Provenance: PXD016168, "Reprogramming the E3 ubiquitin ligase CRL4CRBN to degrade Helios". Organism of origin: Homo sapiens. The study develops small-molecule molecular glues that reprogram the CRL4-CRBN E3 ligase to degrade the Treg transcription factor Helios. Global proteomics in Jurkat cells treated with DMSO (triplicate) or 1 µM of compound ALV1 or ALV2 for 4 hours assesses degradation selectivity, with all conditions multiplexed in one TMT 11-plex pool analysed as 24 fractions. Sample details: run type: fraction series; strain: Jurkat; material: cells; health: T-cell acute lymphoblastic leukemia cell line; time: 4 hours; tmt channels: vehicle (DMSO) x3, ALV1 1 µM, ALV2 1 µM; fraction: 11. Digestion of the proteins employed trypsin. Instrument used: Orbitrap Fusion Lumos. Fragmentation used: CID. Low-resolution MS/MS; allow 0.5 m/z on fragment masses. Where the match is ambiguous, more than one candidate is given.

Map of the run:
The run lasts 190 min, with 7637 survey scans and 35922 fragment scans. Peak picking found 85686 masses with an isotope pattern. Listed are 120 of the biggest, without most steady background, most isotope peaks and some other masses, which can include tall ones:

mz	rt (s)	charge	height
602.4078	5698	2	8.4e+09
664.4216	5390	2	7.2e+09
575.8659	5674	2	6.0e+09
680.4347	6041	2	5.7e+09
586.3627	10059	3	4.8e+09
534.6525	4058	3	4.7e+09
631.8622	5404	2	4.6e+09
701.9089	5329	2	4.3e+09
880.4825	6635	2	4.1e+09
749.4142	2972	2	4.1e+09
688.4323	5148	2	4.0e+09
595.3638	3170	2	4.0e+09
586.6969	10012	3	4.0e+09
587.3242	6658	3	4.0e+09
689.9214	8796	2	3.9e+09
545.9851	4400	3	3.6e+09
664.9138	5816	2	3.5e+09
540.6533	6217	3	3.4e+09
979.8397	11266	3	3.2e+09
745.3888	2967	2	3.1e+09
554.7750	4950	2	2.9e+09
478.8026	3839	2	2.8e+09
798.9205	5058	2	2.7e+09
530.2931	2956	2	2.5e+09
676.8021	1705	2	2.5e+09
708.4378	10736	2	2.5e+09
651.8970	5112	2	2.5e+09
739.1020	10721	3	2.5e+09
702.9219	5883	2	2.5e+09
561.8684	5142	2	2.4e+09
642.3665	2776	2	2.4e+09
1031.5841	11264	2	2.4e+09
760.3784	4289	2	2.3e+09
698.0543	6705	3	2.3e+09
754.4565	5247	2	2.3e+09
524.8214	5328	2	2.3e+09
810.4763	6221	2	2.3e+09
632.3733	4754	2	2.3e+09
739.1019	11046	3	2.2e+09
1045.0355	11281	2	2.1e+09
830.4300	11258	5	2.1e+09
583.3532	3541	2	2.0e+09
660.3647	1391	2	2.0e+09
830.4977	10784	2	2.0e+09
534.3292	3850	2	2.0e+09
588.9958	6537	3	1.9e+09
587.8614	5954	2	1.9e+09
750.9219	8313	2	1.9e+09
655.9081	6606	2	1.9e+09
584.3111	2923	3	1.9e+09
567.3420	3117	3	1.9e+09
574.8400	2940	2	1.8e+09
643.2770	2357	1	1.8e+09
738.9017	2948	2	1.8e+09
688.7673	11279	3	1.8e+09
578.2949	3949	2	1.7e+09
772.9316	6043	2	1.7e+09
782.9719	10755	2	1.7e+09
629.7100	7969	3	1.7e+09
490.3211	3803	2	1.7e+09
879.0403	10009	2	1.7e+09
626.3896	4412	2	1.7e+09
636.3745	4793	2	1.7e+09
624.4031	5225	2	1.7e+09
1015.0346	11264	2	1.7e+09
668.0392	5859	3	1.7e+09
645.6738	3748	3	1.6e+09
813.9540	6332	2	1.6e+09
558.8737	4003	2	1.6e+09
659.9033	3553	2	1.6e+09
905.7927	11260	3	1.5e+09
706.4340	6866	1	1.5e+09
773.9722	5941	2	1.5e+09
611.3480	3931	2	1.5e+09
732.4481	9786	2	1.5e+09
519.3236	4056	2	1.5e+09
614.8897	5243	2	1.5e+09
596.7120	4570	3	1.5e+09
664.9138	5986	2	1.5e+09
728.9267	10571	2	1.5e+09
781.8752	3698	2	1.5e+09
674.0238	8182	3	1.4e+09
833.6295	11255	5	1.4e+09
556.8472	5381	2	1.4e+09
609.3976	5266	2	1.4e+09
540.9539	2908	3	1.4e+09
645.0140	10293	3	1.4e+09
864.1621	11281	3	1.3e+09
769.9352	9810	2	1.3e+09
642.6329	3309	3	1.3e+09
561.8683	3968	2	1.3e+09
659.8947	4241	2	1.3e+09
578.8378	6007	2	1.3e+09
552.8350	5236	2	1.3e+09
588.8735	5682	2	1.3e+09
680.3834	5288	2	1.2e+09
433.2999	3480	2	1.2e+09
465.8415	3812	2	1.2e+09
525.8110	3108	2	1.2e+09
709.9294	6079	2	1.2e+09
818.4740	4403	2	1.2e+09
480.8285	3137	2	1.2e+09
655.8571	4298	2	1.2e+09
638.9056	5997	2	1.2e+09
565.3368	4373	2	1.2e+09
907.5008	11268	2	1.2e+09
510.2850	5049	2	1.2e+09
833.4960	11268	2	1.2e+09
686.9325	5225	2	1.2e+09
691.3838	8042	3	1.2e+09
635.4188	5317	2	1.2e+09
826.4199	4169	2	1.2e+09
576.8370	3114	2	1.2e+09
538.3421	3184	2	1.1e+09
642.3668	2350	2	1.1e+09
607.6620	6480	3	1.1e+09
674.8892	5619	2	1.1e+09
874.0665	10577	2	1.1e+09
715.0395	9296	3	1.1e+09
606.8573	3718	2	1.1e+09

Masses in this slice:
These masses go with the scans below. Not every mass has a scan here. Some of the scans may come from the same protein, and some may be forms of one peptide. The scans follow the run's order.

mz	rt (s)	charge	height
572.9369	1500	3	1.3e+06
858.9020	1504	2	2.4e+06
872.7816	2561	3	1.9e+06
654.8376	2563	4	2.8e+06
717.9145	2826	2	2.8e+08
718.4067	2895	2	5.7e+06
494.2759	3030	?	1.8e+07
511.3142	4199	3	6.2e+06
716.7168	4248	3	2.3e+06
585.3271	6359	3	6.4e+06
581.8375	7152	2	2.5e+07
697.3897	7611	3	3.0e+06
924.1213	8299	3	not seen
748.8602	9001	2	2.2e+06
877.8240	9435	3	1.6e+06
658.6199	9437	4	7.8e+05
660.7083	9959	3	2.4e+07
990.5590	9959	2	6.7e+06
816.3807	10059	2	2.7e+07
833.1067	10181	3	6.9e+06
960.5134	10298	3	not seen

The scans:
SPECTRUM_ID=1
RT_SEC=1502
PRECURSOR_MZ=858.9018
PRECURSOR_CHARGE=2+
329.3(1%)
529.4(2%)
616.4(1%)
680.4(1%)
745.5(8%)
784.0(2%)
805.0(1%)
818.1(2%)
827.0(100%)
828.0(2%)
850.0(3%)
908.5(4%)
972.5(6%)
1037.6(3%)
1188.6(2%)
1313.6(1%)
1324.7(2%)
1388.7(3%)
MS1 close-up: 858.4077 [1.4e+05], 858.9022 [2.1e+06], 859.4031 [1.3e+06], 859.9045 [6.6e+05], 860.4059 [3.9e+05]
Interpretation: [TMT6plex]-VAETDYEM[Oxidation]ETQR
Reliability: firm, 99%
Other possibilities: none
Identified fragments: 745.5 = b5; 972.5 = y7; 908.5 = b6; 1388.7 = y11; 850.0 = precursor-H2O^2+; 1037.6 = b7; 529.4 = b3; 329.3 = b1; 1313.6 = b9; 680.4 = y5

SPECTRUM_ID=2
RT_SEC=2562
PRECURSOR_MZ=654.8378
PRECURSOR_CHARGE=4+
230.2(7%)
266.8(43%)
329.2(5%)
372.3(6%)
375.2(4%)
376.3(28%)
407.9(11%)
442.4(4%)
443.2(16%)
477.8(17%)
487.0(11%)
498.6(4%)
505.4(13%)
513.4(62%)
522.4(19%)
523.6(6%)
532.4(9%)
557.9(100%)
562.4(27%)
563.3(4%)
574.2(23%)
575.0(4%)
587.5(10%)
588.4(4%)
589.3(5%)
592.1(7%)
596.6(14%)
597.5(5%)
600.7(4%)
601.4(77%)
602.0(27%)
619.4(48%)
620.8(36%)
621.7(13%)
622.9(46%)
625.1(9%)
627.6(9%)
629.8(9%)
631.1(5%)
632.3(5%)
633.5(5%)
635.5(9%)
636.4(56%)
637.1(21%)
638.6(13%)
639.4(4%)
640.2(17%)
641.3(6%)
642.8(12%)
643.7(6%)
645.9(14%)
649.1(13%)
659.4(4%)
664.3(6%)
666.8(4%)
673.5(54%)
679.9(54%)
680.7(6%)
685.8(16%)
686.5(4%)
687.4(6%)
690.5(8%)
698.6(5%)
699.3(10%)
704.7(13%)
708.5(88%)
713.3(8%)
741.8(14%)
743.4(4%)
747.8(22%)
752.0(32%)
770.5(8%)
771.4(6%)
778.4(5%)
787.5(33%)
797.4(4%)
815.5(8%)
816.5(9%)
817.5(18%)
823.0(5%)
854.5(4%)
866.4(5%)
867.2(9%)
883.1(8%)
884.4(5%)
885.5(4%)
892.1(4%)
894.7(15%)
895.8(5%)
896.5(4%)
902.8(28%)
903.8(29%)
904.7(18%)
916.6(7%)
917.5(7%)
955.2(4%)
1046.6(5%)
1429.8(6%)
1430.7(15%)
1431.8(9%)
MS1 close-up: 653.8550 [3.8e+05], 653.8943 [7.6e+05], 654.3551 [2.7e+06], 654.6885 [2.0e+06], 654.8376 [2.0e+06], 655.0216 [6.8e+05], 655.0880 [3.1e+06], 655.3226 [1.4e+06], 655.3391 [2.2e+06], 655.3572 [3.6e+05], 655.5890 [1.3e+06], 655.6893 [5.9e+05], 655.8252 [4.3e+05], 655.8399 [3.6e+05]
Interpretation: [TMT6plex]-AAAASAAAASAASGSPGPGEGSAGGEK[TMT6plex]
Reliability: firm, 99%
Other possibilities: none
Identified fragments: 557.9 = b12^2+; 708.5 = y14^2+; 601.4 = b5 or b13^2+; 636.4 = y12^2+; 673.5 = b15^2+; 679.9 = y13^2+; 619.4 = y4; 620.8 = b14-H2O^2+; 787.5 = y16^2+; 752.0 = y15^2+; 376.3 = y1; 562.4 = y3; 817.5 = y7-NH3; 443.2 = b3; 505.4 = y2; 487.0 = b10^2+; 407.9 = b8^2+; 816.5 = y7-H2O; 629.8 = b14^2+; 690.5 = y5; 372.3 = b2; 823.0 = y17^2+; 866.4 = y18^2+; 743.4 = b7; 892.1 = b20^2+; 563.3 = y3 isotope

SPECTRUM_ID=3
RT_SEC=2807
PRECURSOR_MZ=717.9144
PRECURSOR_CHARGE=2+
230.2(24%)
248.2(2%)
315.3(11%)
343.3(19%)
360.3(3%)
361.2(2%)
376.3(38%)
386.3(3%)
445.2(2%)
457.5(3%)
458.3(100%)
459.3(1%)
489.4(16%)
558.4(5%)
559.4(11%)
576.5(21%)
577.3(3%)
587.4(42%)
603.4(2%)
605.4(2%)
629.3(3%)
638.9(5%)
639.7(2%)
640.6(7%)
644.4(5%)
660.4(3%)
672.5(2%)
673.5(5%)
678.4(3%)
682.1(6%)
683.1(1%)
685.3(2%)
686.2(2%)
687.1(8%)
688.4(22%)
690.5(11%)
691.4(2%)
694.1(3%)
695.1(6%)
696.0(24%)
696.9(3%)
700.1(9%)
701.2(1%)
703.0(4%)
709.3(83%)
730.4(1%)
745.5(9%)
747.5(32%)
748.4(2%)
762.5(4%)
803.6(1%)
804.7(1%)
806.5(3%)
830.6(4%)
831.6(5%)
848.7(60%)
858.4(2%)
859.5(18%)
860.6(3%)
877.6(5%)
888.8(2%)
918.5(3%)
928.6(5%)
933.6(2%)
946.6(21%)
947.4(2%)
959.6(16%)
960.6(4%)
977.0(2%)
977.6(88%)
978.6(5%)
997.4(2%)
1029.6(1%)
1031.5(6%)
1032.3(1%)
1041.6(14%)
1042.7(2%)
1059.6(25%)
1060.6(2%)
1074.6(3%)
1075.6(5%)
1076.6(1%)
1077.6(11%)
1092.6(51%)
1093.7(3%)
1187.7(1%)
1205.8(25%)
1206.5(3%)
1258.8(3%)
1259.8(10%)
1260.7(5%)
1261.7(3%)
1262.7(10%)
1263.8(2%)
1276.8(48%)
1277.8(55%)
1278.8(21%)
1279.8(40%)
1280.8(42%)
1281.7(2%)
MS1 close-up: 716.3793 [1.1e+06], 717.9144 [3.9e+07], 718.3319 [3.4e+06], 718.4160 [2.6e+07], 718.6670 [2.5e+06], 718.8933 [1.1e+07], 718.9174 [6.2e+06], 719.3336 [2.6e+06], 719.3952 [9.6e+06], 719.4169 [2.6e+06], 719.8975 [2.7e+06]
Interpretation: [TMT6plex]-LDETGNSLK[TMT6plex]
Reliability: firm, 99%
Other possibilities: none
Identified fragments: 458.3 = b2; 977.6 = y7; 709.3 = precursor-H2O^2+; 848.7 = y6; 1092.6 = y8; 587.4 = b3; 376.3 = y1; 747.5 = y5; 1059.6 = b8; 688.4 = b4; 576.5 = y3; 946.6 = b7; 343.3 = b1; 859.5 = b6; 489.4 = y2; 959.6 = y7-H2O; 1041.6 = b8-H2O; 690.5 = y4; 315.3 = a1; 559.4 = a3 or y3-NH3; 745.5 = b5; 928.6 = b7-H2O; 673.5 = y4-NH3; 978.6 = y7 isotope; 1075.6 = y8-NH3; 558.4 = y3-H2O; 830.6 = y6-H2O; 660.4 = a4; 1074.6 = y8-H2O; 1093.7 = y8 isotope; 860.6 = b6 isotope; 577.3 = y3 isotope; 918.5 = a7; 748.4 = y5 isotope; 1060.6 = b8 isotope; 947.4 = b7 isotope; 691.4 = y4 isotope; 1076.6 = y8-NH3 isotope; 459.3 = b2 isotope

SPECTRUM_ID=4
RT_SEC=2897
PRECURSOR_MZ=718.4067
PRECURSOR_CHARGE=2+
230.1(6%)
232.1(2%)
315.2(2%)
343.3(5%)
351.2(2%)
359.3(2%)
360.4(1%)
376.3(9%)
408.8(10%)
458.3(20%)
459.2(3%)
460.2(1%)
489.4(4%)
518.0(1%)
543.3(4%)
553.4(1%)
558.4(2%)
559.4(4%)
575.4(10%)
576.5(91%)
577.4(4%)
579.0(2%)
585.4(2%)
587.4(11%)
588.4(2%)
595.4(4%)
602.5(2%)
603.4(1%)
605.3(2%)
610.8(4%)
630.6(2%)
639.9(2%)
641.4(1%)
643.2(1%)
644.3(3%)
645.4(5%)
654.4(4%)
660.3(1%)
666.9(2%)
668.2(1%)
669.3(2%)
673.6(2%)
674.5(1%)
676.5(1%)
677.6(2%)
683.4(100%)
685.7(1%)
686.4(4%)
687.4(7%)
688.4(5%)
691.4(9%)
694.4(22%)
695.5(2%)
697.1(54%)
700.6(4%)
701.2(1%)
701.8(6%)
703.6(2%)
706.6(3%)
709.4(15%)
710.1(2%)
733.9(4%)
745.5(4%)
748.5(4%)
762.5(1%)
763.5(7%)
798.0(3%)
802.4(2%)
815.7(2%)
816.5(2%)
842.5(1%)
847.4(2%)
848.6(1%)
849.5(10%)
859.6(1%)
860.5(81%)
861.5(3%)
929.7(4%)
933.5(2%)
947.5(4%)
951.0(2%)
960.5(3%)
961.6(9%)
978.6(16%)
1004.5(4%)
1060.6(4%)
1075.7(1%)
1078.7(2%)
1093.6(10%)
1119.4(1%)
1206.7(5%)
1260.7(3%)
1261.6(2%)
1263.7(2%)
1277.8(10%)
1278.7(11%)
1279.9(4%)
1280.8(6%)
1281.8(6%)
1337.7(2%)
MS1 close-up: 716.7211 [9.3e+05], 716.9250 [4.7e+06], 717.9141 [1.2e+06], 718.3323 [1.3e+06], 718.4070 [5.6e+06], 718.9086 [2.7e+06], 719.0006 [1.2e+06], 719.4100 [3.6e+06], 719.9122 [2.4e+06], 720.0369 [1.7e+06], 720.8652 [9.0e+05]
Compared with scan 3, this peptide measures about 0.98 Da heavier. Shared peaks include scan 3's b1, b2, b3, b4, b5, y1, y2 and y3.
Interpretation: [TMT6plex]-LDETGN[Deamidated]SLK[TMT6plex]
Reliability: firm, 99%
Other possibilities: none
Identified fragments: 576.5 = y3; 860.5 = b6; 458.3 = b2; 978.6 = y7; 709.4 = precursor-H2O^2+; 587.4 = b3; 1093.6 = y8; 849.5 = y6; 961.6 = y7-NH3; 691.4 = y4; 376.3 = y1; 688.4 = b4; 343.3 = b1; 1060.6 = b8; 745.5 = b5; 748.5 = y5; 489.4 = y2; 947.5 = b7; 577.4 = y3 isotope; 960.5 = y7-H2O; 459.2 = b2 isotope; 861.5 = b6 isotope; 315.2 = a1; 588.4 = b3 isotope

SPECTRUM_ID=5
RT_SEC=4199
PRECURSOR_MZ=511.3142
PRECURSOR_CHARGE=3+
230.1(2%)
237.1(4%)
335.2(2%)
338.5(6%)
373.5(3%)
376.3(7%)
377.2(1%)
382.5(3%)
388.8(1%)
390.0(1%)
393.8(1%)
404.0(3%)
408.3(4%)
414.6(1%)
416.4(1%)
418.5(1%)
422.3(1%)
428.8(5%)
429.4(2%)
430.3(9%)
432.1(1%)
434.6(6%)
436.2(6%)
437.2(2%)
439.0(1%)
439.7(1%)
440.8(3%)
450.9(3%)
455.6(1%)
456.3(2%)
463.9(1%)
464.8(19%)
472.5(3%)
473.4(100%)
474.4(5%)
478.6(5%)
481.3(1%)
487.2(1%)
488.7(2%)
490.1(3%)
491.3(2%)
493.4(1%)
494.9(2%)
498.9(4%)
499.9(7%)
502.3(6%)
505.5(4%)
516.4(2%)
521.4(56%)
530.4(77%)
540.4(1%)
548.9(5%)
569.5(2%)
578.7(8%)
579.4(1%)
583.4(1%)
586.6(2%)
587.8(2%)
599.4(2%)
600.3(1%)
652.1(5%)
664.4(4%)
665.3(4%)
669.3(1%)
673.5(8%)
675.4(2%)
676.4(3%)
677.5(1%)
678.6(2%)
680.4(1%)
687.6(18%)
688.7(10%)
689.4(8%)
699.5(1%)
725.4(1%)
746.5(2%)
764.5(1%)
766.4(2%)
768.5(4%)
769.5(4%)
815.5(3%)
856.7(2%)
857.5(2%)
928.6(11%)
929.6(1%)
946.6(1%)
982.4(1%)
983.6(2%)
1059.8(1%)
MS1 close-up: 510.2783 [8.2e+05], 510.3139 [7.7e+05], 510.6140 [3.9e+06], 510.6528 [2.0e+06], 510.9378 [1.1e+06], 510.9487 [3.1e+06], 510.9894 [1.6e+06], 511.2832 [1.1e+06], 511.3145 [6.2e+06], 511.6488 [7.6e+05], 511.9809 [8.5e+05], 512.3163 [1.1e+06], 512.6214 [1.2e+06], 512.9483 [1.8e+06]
Interpretation: K[TMT6plex]C[Carbamidomethyl]DLISIPK[TMT6plex]
Reliability: tentative, 55%
Other possibilities: [TMT6plex]-KC[Carbamidomethyl]DLISIPK[TMT6plex] (speculative, 10%); something unlisted (speculative, 35%)
The doubt is over which residue is modified.
Identified fragments for the leading candidate: 473.4 = y2; 530.4 = b7^2+; 521.4 = b7-H2O^2+; 464.8 = b6-H2O^2+; 928.6 = b6-H2O; 430.3 = b5^2+; 578.7 = b8^2+ or y8-H2O^2+; 673.5 = y4; 376.3 = y1; 474.4 = y2 isotope; 587.8 = y8^2+; 746.5 = b4; 586.6 = y3; 377.2 = y1 isotope; 929.6 = b6-H2O isotope

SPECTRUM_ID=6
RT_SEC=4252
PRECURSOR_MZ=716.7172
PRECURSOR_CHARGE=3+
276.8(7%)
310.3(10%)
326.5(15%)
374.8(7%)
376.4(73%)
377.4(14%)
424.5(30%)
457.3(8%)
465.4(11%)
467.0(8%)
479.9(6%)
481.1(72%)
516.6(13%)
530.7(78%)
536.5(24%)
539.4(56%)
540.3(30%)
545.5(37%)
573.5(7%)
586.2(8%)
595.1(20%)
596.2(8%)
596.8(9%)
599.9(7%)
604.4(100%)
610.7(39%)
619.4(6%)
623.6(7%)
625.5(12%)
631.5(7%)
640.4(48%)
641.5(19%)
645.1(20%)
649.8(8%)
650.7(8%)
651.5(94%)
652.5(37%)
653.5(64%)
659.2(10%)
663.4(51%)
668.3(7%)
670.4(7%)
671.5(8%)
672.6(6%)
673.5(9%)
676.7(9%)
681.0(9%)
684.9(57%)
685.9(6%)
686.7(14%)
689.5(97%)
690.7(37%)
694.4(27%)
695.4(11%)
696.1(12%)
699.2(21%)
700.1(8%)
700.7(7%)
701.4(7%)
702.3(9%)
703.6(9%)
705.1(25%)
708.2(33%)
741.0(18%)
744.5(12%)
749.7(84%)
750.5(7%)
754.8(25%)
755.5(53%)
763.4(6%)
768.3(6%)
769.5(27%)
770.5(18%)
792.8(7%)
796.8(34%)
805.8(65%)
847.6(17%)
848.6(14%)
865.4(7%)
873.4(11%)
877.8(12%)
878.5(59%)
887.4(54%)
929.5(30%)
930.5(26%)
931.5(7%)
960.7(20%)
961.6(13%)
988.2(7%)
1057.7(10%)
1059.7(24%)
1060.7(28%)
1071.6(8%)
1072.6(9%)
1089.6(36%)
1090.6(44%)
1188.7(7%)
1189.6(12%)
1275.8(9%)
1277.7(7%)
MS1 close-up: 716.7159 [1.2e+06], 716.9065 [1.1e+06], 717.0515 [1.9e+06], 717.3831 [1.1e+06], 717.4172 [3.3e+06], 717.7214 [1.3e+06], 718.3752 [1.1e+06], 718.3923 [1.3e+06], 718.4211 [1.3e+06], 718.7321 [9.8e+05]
Interpretation: [TMT6plex]-AHNVPVLVC[Carbamidomethyl]C[Carbamidomethyl]ETYK[TMT6plex]
Reliability: firm, 99%
Other possibilities: none
Identified fragments: 651.5 = b4 or y8^2+; 749.7 = y10^2+; 530.7 = b8^2+; 376.4 = y1; 481.1 = b7^2+; 805.8 = b12^2+; 539.4 = y2; 640.4 = y3; 610.7 = b9^2+; 545.5 = y6^2+; 1089.6 = y6; 424.5 = b6^2+; 929.5 = y5; 769.5 = y4; 754.8 = b11^2+; 1059.7 = b8; 960.7 = b7; 595.1 = y7^2+; 641.5 = y3 isotope; 847.6 = b6; 326.5 = b4^2+; 377.4 = y1 isotope; 961.6 = b7 isotope; 465.4 = y5^2+; 1072.6 = y6-NH3; 1071.6 = y6-H2O; 1188.7 = y7; 374.8 = b5^2+; 276.8 = b3^2+

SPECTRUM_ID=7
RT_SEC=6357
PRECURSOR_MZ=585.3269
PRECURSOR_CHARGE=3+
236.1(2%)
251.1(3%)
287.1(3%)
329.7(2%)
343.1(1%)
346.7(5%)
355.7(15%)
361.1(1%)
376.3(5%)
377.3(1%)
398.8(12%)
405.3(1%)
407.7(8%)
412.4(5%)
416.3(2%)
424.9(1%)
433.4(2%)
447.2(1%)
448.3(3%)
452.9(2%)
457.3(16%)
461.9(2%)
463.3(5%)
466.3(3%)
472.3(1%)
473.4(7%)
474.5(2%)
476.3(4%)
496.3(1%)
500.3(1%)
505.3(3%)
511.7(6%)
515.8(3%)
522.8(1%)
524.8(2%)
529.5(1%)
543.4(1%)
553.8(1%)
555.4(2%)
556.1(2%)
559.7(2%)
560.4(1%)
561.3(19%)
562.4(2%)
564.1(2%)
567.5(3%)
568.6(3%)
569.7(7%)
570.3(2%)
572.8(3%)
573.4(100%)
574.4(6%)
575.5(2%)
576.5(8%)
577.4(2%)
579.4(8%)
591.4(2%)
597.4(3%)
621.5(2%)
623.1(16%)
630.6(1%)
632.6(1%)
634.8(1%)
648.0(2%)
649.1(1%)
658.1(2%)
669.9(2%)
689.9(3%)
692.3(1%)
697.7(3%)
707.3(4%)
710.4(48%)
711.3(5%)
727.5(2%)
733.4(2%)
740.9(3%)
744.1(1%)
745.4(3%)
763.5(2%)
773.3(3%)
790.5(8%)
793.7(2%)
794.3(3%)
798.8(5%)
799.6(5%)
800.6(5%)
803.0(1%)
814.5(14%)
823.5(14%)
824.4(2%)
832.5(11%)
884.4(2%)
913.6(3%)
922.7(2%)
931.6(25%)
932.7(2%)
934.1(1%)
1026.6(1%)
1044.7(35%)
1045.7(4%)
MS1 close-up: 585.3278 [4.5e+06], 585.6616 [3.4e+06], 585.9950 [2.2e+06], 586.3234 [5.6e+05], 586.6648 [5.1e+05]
Interpretation: [TMT6plex]-MSIPSSVIHPAMVR
Reliability: firm, 99%
Other possibilities: none
Identified fragments: 573.4 = y5; 710.4 = y6; 1044.7 = b8; 931.6 = b7; 561.3 = b3; 457.3 = b7-H2O^2+; 355.7 = y6^2+; 814.5 = b6-H2O; 823.5 = y7; 398.8 = y11^3+; 832.5 = b6; 579.4 = precursor-H2O^3+; 790.5 = b13^2+; 574.4 = y5 isotope; 412.4 = y7^2+; 711.3 = y6 isotope; 476.3 = y4; 1045.7 = b8 isotope; 597.4 = y11^2+; 466.3 = b7^2+; 745.4 = b5; 740.9 = b12^2+; 505.3 = y9^2+; 448.3 = b2; 913.6 = b7-H2O; 461.9 = y8^2+; 932.7 = b7 isotope; 591.4 = b9^2+; 824.4 = y7 isotope; 562.4 = b3 isotope

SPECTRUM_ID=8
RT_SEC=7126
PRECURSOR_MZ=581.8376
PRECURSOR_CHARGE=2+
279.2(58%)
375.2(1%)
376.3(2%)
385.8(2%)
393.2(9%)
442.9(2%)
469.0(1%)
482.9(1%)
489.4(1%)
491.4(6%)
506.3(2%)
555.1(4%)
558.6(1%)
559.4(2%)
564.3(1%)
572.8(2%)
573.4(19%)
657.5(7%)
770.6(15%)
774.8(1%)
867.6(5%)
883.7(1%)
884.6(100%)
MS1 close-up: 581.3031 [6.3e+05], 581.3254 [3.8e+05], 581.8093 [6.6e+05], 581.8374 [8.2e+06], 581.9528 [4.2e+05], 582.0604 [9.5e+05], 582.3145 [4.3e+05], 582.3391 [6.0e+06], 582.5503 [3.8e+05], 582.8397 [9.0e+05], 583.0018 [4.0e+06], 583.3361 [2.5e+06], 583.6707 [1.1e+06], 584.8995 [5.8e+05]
Interpretation: [TMT6plex]-VAASVLNPY
Reliability: firm, 99%
Other possibilities: none
Identified fragments: 884.6 = b7; 279.2 = y2; 770.6 = b6; 393.2 = y3; 657.5 = b5; 867.6 = b7-NH3; 506.3 = y4

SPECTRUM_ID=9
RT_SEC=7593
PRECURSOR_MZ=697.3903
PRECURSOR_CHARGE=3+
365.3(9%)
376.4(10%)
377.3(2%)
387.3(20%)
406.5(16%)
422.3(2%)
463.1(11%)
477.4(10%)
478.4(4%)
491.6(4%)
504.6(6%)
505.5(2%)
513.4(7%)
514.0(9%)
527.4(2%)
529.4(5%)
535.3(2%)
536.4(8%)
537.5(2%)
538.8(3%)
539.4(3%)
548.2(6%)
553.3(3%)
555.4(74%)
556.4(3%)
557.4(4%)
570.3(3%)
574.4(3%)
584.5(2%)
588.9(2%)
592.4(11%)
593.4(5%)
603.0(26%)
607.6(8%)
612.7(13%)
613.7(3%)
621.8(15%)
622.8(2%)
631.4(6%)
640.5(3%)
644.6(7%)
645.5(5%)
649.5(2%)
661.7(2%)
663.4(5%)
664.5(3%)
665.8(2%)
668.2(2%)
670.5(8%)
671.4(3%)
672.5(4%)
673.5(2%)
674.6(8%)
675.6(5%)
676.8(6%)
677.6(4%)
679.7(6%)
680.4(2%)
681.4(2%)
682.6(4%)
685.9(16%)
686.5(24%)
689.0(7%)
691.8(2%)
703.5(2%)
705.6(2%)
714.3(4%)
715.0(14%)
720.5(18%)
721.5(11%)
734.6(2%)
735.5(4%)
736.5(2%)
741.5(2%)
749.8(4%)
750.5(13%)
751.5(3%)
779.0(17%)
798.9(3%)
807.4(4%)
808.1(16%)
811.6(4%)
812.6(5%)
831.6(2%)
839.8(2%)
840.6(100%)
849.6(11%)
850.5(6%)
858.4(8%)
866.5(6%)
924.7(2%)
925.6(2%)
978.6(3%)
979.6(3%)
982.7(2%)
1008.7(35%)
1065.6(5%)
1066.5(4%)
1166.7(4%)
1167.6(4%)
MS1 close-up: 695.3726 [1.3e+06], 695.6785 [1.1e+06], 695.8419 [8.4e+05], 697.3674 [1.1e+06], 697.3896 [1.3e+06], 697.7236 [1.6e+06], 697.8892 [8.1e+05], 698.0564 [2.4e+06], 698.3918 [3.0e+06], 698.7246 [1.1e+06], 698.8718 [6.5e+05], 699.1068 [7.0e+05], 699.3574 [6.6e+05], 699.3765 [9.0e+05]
Interpretation: [TMT6plex]-LLAFHLTSEEGADTK[TMT6plex]
Reliability: firm, 99%
Other possibilities: none
Identified fragments: 720.5 = y5; 685.9 = b10^2+; 406.5 = b5^2+; 621.8 = b9^2+; 849.6 = y6; 463.1 = b6^2+; 721.5 = y5 isotope; 592.4 = y3; 477.4 = y2; 376.4 = y1; 674.6 = b4; 513.4 = b7^2+; 850.5 = y6 isotope; 663.4 = y4; 593.4 = y3 isotope; 1065.6 = y8; 1166.7 = y9; 811.6 = b5; 478.4 = y2 isotope; 807.4 = b13^2+; 978.6 = y7; 640.5 = y10^2+; 574.4 = y3-H2O; 924.7 = b6; 377.3 = y1 isotope; 527.4 = b3

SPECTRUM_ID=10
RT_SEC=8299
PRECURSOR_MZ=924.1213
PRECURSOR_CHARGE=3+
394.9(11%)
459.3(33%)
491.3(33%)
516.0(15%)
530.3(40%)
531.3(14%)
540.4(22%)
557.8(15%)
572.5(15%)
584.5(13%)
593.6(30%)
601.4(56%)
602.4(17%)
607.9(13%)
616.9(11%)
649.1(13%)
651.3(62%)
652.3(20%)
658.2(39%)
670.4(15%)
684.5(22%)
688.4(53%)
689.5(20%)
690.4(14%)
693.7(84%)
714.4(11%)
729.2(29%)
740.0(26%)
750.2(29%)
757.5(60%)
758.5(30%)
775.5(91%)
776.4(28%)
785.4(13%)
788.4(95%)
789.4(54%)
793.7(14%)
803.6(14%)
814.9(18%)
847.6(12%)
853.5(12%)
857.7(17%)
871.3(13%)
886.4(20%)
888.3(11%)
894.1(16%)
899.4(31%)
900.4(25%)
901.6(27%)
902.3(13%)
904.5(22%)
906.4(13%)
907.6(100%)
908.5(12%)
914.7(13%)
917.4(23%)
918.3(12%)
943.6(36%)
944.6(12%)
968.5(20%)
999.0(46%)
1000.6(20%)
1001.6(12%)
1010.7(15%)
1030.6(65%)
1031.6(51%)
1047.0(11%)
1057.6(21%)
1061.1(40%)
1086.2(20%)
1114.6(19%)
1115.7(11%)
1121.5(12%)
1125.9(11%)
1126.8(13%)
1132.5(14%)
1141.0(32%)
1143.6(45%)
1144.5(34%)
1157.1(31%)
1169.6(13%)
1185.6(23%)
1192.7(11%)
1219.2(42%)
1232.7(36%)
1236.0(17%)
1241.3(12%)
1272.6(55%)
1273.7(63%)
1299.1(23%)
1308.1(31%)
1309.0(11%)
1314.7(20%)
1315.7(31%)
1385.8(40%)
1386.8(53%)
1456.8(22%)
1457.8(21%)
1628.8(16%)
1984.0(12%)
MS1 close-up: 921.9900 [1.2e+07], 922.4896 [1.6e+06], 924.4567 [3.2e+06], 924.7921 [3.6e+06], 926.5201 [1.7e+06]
Interpretation: [TMT6plex]-ASAAASSPAGGGAEALELLEHC[Carbamidomethyl]GVC[Carbamidomethyl]R
Reliability: firm, 99%
Other possibilities: none
Identified fragments: 788.4 = y6; 775.5 = b7; 693.7 = b15^2+; 1030.6 = y8; 651.3 = y5; 757.5 = b7-H2O; 601.4 = b5; 1272.6 = y10; 789.4 = y6 isotope; 688.4 = b6; 1031.6 = y8 isotope; 999.0 = y19^2+; 1143.6 = y9; 530.3 = b4; 1385.8 = y11 or b15; 658.2 = b14^2+; 943.6 = b9; 1144.5 = y9 isotope; 459.3 = b3; 491.3 = y4; 1141.0 = b22^2+; 758.5 = b7-H2O isotope; 593.6 = b13^2+; 750.2 = b16^2+; 776.4 = b7 isotope; 1185.6 = b13; 917.4 = y7; 1456.8 = y12; 1457.8 = y12 isotope; 1057.6 = b11; 689.5 = b6 isotope; 886.4 = y16^2+; 652.3 = y5 isotope; 1000.6 = b10; 1314.7 = b14; 1114.6 = b12; 1236.0 = y25^2+; 857.7 = y15^2+; 602.4 = b5 isotope; 670.4 = b6-H2O; 516.0 = y8^2+; 531.3 = b4 isotope; 793.7 = y13^2+; 914.7 = y17^2+; 584.5 = b13-H2O^2+; 871.3 = b18^2+; 649.1 = b14-H2O^2+; 1121.5 = y22^2+; 1001.6 = b10 isotope; 918.3 = y7 isotope; 944.6 = b9 isotope; 1115.7 = b12 isotope; 394.9 = y6^2+

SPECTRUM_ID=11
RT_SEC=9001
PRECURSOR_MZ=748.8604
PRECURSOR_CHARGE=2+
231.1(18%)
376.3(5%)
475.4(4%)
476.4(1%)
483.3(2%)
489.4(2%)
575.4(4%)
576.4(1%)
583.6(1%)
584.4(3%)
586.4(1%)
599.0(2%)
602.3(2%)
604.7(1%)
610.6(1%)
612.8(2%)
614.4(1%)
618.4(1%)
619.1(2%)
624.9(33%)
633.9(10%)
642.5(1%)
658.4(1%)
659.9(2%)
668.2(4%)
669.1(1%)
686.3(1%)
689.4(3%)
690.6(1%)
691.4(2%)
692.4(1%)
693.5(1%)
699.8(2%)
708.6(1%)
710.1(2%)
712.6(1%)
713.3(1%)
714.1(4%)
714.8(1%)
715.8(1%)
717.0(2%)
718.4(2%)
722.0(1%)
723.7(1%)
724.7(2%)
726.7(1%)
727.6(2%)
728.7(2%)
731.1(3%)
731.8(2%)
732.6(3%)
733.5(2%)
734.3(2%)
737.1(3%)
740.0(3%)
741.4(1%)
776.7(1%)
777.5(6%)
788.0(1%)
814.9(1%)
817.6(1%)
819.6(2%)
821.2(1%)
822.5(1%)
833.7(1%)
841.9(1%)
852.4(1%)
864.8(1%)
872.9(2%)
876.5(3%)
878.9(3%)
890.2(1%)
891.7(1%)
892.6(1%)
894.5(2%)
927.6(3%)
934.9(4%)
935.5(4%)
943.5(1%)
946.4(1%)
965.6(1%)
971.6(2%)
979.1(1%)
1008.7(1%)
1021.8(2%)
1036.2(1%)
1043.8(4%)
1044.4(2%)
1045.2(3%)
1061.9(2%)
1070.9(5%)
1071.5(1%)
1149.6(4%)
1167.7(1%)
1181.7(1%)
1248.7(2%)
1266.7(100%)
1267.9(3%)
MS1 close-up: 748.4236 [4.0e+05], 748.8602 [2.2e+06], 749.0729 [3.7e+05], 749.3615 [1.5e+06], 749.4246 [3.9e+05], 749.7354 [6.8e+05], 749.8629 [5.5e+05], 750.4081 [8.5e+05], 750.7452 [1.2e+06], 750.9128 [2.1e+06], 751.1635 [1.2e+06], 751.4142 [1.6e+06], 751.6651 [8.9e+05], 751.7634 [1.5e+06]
Interpretation: no peptide assigned

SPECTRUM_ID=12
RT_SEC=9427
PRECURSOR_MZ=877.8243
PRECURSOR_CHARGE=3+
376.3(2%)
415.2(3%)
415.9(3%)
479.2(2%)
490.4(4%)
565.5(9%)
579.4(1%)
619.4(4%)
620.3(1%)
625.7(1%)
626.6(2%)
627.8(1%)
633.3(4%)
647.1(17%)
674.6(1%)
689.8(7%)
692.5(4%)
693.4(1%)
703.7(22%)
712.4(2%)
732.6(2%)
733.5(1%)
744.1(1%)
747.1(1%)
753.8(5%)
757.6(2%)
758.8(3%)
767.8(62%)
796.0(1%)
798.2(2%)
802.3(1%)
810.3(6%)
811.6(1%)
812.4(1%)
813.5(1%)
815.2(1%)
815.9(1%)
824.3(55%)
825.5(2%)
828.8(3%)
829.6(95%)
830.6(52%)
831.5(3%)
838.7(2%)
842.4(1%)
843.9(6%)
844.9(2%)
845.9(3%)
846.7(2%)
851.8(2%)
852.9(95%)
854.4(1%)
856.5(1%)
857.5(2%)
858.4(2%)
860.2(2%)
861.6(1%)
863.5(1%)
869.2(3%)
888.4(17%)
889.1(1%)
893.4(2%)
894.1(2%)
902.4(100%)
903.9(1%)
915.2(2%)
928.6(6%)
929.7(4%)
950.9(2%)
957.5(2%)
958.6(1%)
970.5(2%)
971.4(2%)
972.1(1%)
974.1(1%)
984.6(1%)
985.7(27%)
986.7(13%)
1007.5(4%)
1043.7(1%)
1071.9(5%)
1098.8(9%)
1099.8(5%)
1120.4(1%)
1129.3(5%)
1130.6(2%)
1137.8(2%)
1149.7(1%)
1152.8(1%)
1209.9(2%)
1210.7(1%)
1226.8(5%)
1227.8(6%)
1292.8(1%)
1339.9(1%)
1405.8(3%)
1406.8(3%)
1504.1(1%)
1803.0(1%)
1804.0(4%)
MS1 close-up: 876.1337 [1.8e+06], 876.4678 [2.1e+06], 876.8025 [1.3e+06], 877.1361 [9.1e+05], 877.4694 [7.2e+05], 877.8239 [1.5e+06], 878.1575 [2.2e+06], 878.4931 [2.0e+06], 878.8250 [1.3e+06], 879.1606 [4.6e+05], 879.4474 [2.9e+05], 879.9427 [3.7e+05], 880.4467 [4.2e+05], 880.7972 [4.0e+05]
Interpretation: [TMT6plex]-VYSIHQGDYIQLGVPLENK[TMT6plex]
Reliability: firm, 99%
Other possibilities: none
Identified fragments: 902.4 = y14^2+ or b14^2+; 829.6 = y5 or b5; 852.9 = b13^2+; 767.8 = b11^2+; 824.3 = b12^2+; 985.7 = y7; 703.7 = b10^2+; 647.1 = b9^2+; 986.7 = y7 isotope; 1098.8 = y8; 565.5 = b8^2+; 928.6 = y6; 1099.8 = y8 isotope; 1226.8 = y9; 1071.9 = b17^2+; 619.4 = y3; 490.4 = y2; 692.5 = b4; 1406.8 = b10 isotope; 1405.8 = b10; 376.3 = y1; 732.6 = y4; 1209.9 = y9-NH3; 1292.8 = b9; 733.5 = y4 isotope; 620.3 = y3 isotope; 693.4 = b4 isotope; 1210.7 = y9-NH3 isotope

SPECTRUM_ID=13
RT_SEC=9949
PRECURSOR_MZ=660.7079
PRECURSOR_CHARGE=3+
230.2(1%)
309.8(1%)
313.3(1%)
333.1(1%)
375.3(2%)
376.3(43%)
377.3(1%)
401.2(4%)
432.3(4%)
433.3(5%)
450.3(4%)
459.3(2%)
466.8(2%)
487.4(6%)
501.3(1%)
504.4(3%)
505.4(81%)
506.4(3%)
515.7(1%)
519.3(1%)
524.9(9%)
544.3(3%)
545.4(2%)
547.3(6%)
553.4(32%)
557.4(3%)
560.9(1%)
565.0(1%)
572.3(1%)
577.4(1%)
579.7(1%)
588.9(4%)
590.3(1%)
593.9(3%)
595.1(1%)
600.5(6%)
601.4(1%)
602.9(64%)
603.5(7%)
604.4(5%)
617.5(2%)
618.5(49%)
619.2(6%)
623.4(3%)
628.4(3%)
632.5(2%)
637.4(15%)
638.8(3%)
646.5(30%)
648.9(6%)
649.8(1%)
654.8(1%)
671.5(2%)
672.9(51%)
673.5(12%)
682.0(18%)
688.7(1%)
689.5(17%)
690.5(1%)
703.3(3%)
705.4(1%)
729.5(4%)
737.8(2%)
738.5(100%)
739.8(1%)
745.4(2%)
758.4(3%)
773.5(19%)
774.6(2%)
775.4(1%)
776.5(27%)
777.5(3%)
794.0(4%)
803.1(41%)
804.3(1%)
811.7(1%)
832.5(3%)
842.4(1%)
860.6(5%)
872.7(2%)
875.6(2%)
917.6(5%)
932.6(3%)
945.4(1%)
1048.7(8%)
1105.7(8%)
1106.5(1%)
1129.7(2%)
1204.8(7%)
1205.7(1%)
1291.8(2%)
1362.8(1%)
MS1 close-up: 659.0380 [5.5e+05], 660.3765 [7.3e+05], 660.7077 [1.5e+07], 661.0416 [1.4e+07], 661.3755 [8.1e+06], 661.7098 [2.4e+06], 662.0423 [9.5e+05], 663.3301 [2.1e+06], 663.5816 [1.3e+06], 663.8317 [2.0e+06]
Interpretation: [TMT6plex]-TSELLSGMGVSALEK[TMT6plex]
Reliability: firm, 99%
Other possibilities: none
Identified fragments: 738.5 = b13^2+; 505.4 = y2; 602.9 = b10^2+; 672.9 = b12-H2O^2+; 618.5 = y3; 376.3 = y1; 803.1 = b14^2+; 553.4 = b9^2+; 646.5 = b11^2+; 776.5 = y5; 773.5 = b5; 682.0 = b12^2+; 689.5 = y4; 637.4 = b11-H2O^2+; 524.9 = b8^2+; 1105.7 = b9; 1048.7 = b8; 1204.8 = b10; 547.3 = b3; 600.5 = y3-H2O; 487.4 = y2-H2O; 917.6 = b7; 860.6 = b6; 794.0 = b14-H2O^2+; 450.3 = b7-H2O^2+; 729.5 = b13-H2O^2+; 506.4 = y2 isotope; 758.4 = y5-H2O; 777.5 = y5 isotope; 932.6 = y7; 593.9 = b10-H2O^2+; 774.6 = b5 isotope; 459.3 = b7^2+; 671.5 = y4-H2O; 632.5 = a4; 690.5 = y4 isotope; 1362.8 = b12; 1205.7 = b10 isotope; 377.3 = y1 isotope; 1106.5 = b9 isotope; 601.4 = y3-H2O isotope

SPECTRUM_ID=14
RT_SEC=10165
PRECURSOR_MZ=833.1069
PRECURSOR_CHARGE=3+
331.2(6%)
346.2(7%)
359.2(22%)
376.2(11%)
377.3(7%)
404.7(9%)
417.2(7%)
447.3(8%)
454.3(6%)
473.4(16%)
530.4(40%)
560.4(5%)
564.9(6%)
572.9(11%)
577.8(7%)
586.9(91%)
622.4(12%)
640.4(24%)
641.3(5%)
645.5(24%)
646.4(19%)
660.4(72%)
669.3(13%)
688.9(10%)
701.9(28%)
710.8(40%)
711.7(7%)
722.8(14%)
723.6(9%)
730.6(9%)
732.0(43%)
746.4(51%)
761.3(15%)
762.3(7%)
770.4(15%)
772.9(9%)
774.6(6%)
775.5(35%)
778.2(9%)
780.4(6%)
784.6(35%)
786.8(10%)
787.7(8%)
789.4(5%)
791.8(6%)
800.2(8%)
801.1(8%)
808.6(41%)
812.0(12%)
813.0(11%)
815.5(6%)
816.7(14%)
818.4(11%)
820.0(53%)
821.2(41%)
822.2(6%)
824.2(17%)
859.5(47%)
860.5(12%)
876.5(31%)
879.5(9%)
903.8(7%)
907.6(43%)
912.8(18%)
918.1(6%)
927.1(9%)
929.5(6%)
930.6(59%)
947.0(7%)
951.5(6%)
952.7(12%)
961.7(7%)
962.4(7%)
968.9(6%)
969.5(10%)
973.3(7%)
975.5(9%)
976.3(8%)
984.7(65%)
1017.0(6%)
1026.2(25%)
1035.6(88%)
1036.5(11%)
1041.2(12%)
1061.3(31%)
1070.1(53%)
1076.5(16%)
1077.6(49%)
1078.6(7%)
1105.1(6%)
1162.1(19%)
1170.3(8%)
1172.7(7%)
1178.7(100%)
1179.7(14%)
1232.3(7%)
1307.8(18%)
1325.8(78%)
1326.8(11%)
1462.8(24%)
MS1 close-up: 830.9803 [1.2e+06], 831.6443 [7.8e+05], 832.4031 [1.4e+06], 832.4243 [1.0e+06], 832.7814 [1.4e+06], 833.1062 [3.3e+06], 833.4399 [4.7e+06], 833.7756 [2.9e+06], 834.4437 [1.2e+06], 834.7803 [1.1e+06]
Interpretation: [TMT6plex]-EPPSPAVQHFTFALTDLAGNR
Reliability: firm, 99%
Other possibilities: none
Identified fragments: 1178.7 = y11; 586.9 = b9^2+; 1035.6 = b8; 1325.8 = y12; 660.4 = b10^2+; 984.7 = b16^2+; 930.6 = y9; 820.0 = b13^2+; 1070.1 = y20^2+; 746.4 = y7; 1077.6 = y10; 859.5 = y8; 907.6 = b7; 732.0 = y13^2+; 808.6 = b6; 530.4 = y5; 710.8 = b11^2+; 784.6 = b12^2+; 876.5 = b14^2+; 701.9 = b11-H2O^2+; 1462.8 = y13; 640.4 = b4; 645.5 = y6; 359.2 = b1; 1162.1 = b20^2+; 1307.8 = y12-H2O; 1076.5 = b18^2+; 1179.7 = y11 isotope; 1041.2 = b17^2+; 622.4 = b4-H2O; 860.5 = y8 isotope; 1036.5 = b8 isotope; 1326.8 = y12 isotope; 927.1 = b15^2+; 417.2 = y4; 1172.7 = b9; 973.3 = y18^2+; 1078.6 = y10 isotope; 346.2 = y3; 1105.1 = b19^2+; 918.1 = b15-H2O^2+; 929.5 = y17^2+; 331.2 = a1; 641.3 = b4 isotope

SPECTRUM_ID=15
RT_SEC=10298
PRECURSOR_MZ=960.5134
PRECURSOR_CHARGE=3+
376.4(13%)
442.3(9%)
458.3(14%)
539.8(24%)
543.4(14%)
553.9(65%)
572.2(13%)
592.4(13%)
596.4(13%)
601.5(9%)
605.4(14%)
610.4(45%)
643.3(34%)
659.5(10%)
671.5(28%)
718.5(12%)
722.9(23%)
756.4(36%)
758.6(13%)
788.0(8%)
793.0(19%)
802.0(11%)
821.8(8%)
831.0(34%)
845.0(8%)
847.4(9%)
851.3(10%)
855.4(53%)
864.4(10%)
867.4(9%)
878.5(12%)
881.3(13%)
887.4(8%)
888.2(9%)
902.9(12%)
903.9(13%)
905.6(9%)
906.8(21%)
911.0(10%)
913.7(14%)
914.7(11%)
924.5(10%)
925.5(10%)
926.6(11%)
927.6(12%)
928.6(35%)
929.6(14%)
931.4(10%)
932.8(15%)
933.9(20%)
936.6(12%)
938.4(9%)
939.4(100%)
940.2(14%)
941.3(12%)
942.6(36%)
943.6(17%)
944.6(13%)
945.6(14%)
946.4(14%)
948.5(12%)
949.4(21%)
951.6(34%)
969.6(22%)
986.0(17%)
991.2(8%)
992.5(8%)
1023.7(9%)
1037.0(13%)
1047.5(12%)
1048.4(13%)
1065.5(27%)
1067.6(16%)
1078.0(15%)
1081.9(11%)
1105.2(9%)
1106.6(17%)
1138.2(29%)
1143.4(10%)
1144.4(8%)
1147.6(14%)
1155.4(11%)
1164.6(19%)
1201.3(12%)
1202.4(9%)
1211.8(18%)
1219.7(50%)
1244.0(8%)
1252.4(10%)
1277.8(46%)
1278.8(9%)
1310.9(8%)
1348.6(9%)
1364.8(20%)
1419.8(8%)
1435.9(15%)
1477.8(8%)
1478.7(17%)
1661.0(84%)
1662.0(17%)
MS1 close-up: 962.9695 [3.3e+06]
Interpretation: [TMT6plex]-ELAQPSGGHLPQASPISVYLFPGER
Reliability: firm, 99%
Other possibilities: none
Identified fragments: 1661.0 = y15; 553.9 = b9^2+; 855.4 = b6; 1219.7 = b10; 1277.8 = y11; 610.4 = b10^2+; 831.0 = y15^2+; 951.6 = b8-H2O; 1138.2 = b20^2+; 671.5 = b4; 722.9 = b12^2+; 969.6 = b8; 1364.8 = y12; 793.0 = b14-H2O^2+; 1211.8 = b21^2+; 1662.0 = y15 isotope; 1106.6 = b9; 1067.6 = y9; 1435.9 = y13; 543.4 = b3; 458.3 = y4; 605.4 = y5; 758.6 = b13^2+; 718.5 = y6; 1081.9 = b19^2+; 802.0 = b14^2+; 1105.2 = y21^2+; 1278.8 = y11 isotope; 887.4 = y16^2+; 991.2 = b18-H2O^2+

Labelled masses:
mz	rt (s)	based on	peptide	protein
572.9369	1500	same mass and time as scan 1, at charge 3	[TMT6plex]-VAETDYEM[Oxidation]ETQR	NF1
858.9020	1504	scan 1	[TMT6plex]-VAETDYEM[Oxidation]ETQR	NF1
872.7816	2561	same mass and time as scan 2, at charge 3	[TMT6plex]-AAAASAAAASAASGSPGPGEGSAGGEK[TMT6plex]	TRIM28
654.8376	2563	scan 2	[TMT6plex]-AAAASAAAASAASGSPGPGEGSAGGEK[TMT6plex]	TRIM28
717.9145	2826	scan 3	[TMT6plex]-LDETGNSLK[TMT6plex]	TOP2A
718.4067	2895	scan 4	[TMT6plex]-LDETGN[Deamidated]SLK[TMT6plex]	TOP2A
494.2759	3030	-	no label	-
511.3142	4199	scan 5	K[TMT6plex]C[Carbamidomethyl]DLISIPK[TMT6plex] (uncertain)	CORO1C, if the peptide is right
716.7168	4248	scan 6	[TMT6plex]-AHNVPVLVC[Carbamidomethyl]C[Carbamidomethyl]ETYK[TMT6plex]	EIF2B4
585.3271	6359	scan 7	[TMT6plex]-MSIPSSVIHPAMVR	EIF2B4
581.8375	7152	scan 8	[TMT6plex]-VAASVLNPY	ATP5PO
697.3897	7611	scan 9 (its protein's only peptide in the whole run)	[TMT6plex]-LLAFHLTSEEGADTK[TMT6plex]	RTTN (rests on one peptide)
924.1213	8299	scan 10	[TMT6plex]-ASAAASSPAGGGAEALELLEHC[Carbamidomethyl]GVC[Carbamidomethyl]R	TRIM28
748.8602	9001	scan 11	no label	-
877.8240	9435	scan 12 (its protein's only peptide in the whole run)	[TMT6plex]-VYSIHQGDYIQLGVPLENK[TMT6plex]	RNF8 (rests on one peptide)
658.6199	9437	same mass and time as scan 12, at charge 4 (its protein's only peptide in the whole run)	[TMT6plex]-VYSIHQGDYIQLGVPLENK[TMT6plex]	RNF8 (rests on one peptide)
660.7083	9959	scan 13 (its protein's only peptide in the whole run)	[TMT6plex]-TSELLSGMGVSALEK[TMT6plex]	SKP2 (rests on one peptide)
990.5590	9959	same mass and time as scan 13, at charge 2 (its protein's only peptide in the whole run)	[TMT6plex]-TSELLSGMGVSALEK[TMT6plex]	SKP2 (rests on one peptide)
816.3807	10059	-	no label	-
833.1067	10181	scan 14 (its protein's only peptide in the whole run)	[TMT6plex]-EPPSPAVQHFTFALTDLAGNR	DENND1C (rests on one peptide)
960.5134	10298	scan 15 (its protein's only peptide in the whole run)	[TMT6plex]-ELAQPSGGHLPQASPISVYLFPGER	ATG2A (rests on one peptide)

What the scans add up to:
- Scans 2 and 10: 2 peptides of Transcription intermediary factor 1-beta (TRIM28, Q13263). These scans cover residues 5-31 and 44-69 of its 835 residues.
- Scans 6 and 7: 2 peptides of Translation initiation factor eIF2B subunit delta (EIF2B4, Q9UI10). These scans cover residues 196-209 and 429-442 of its 523 residues.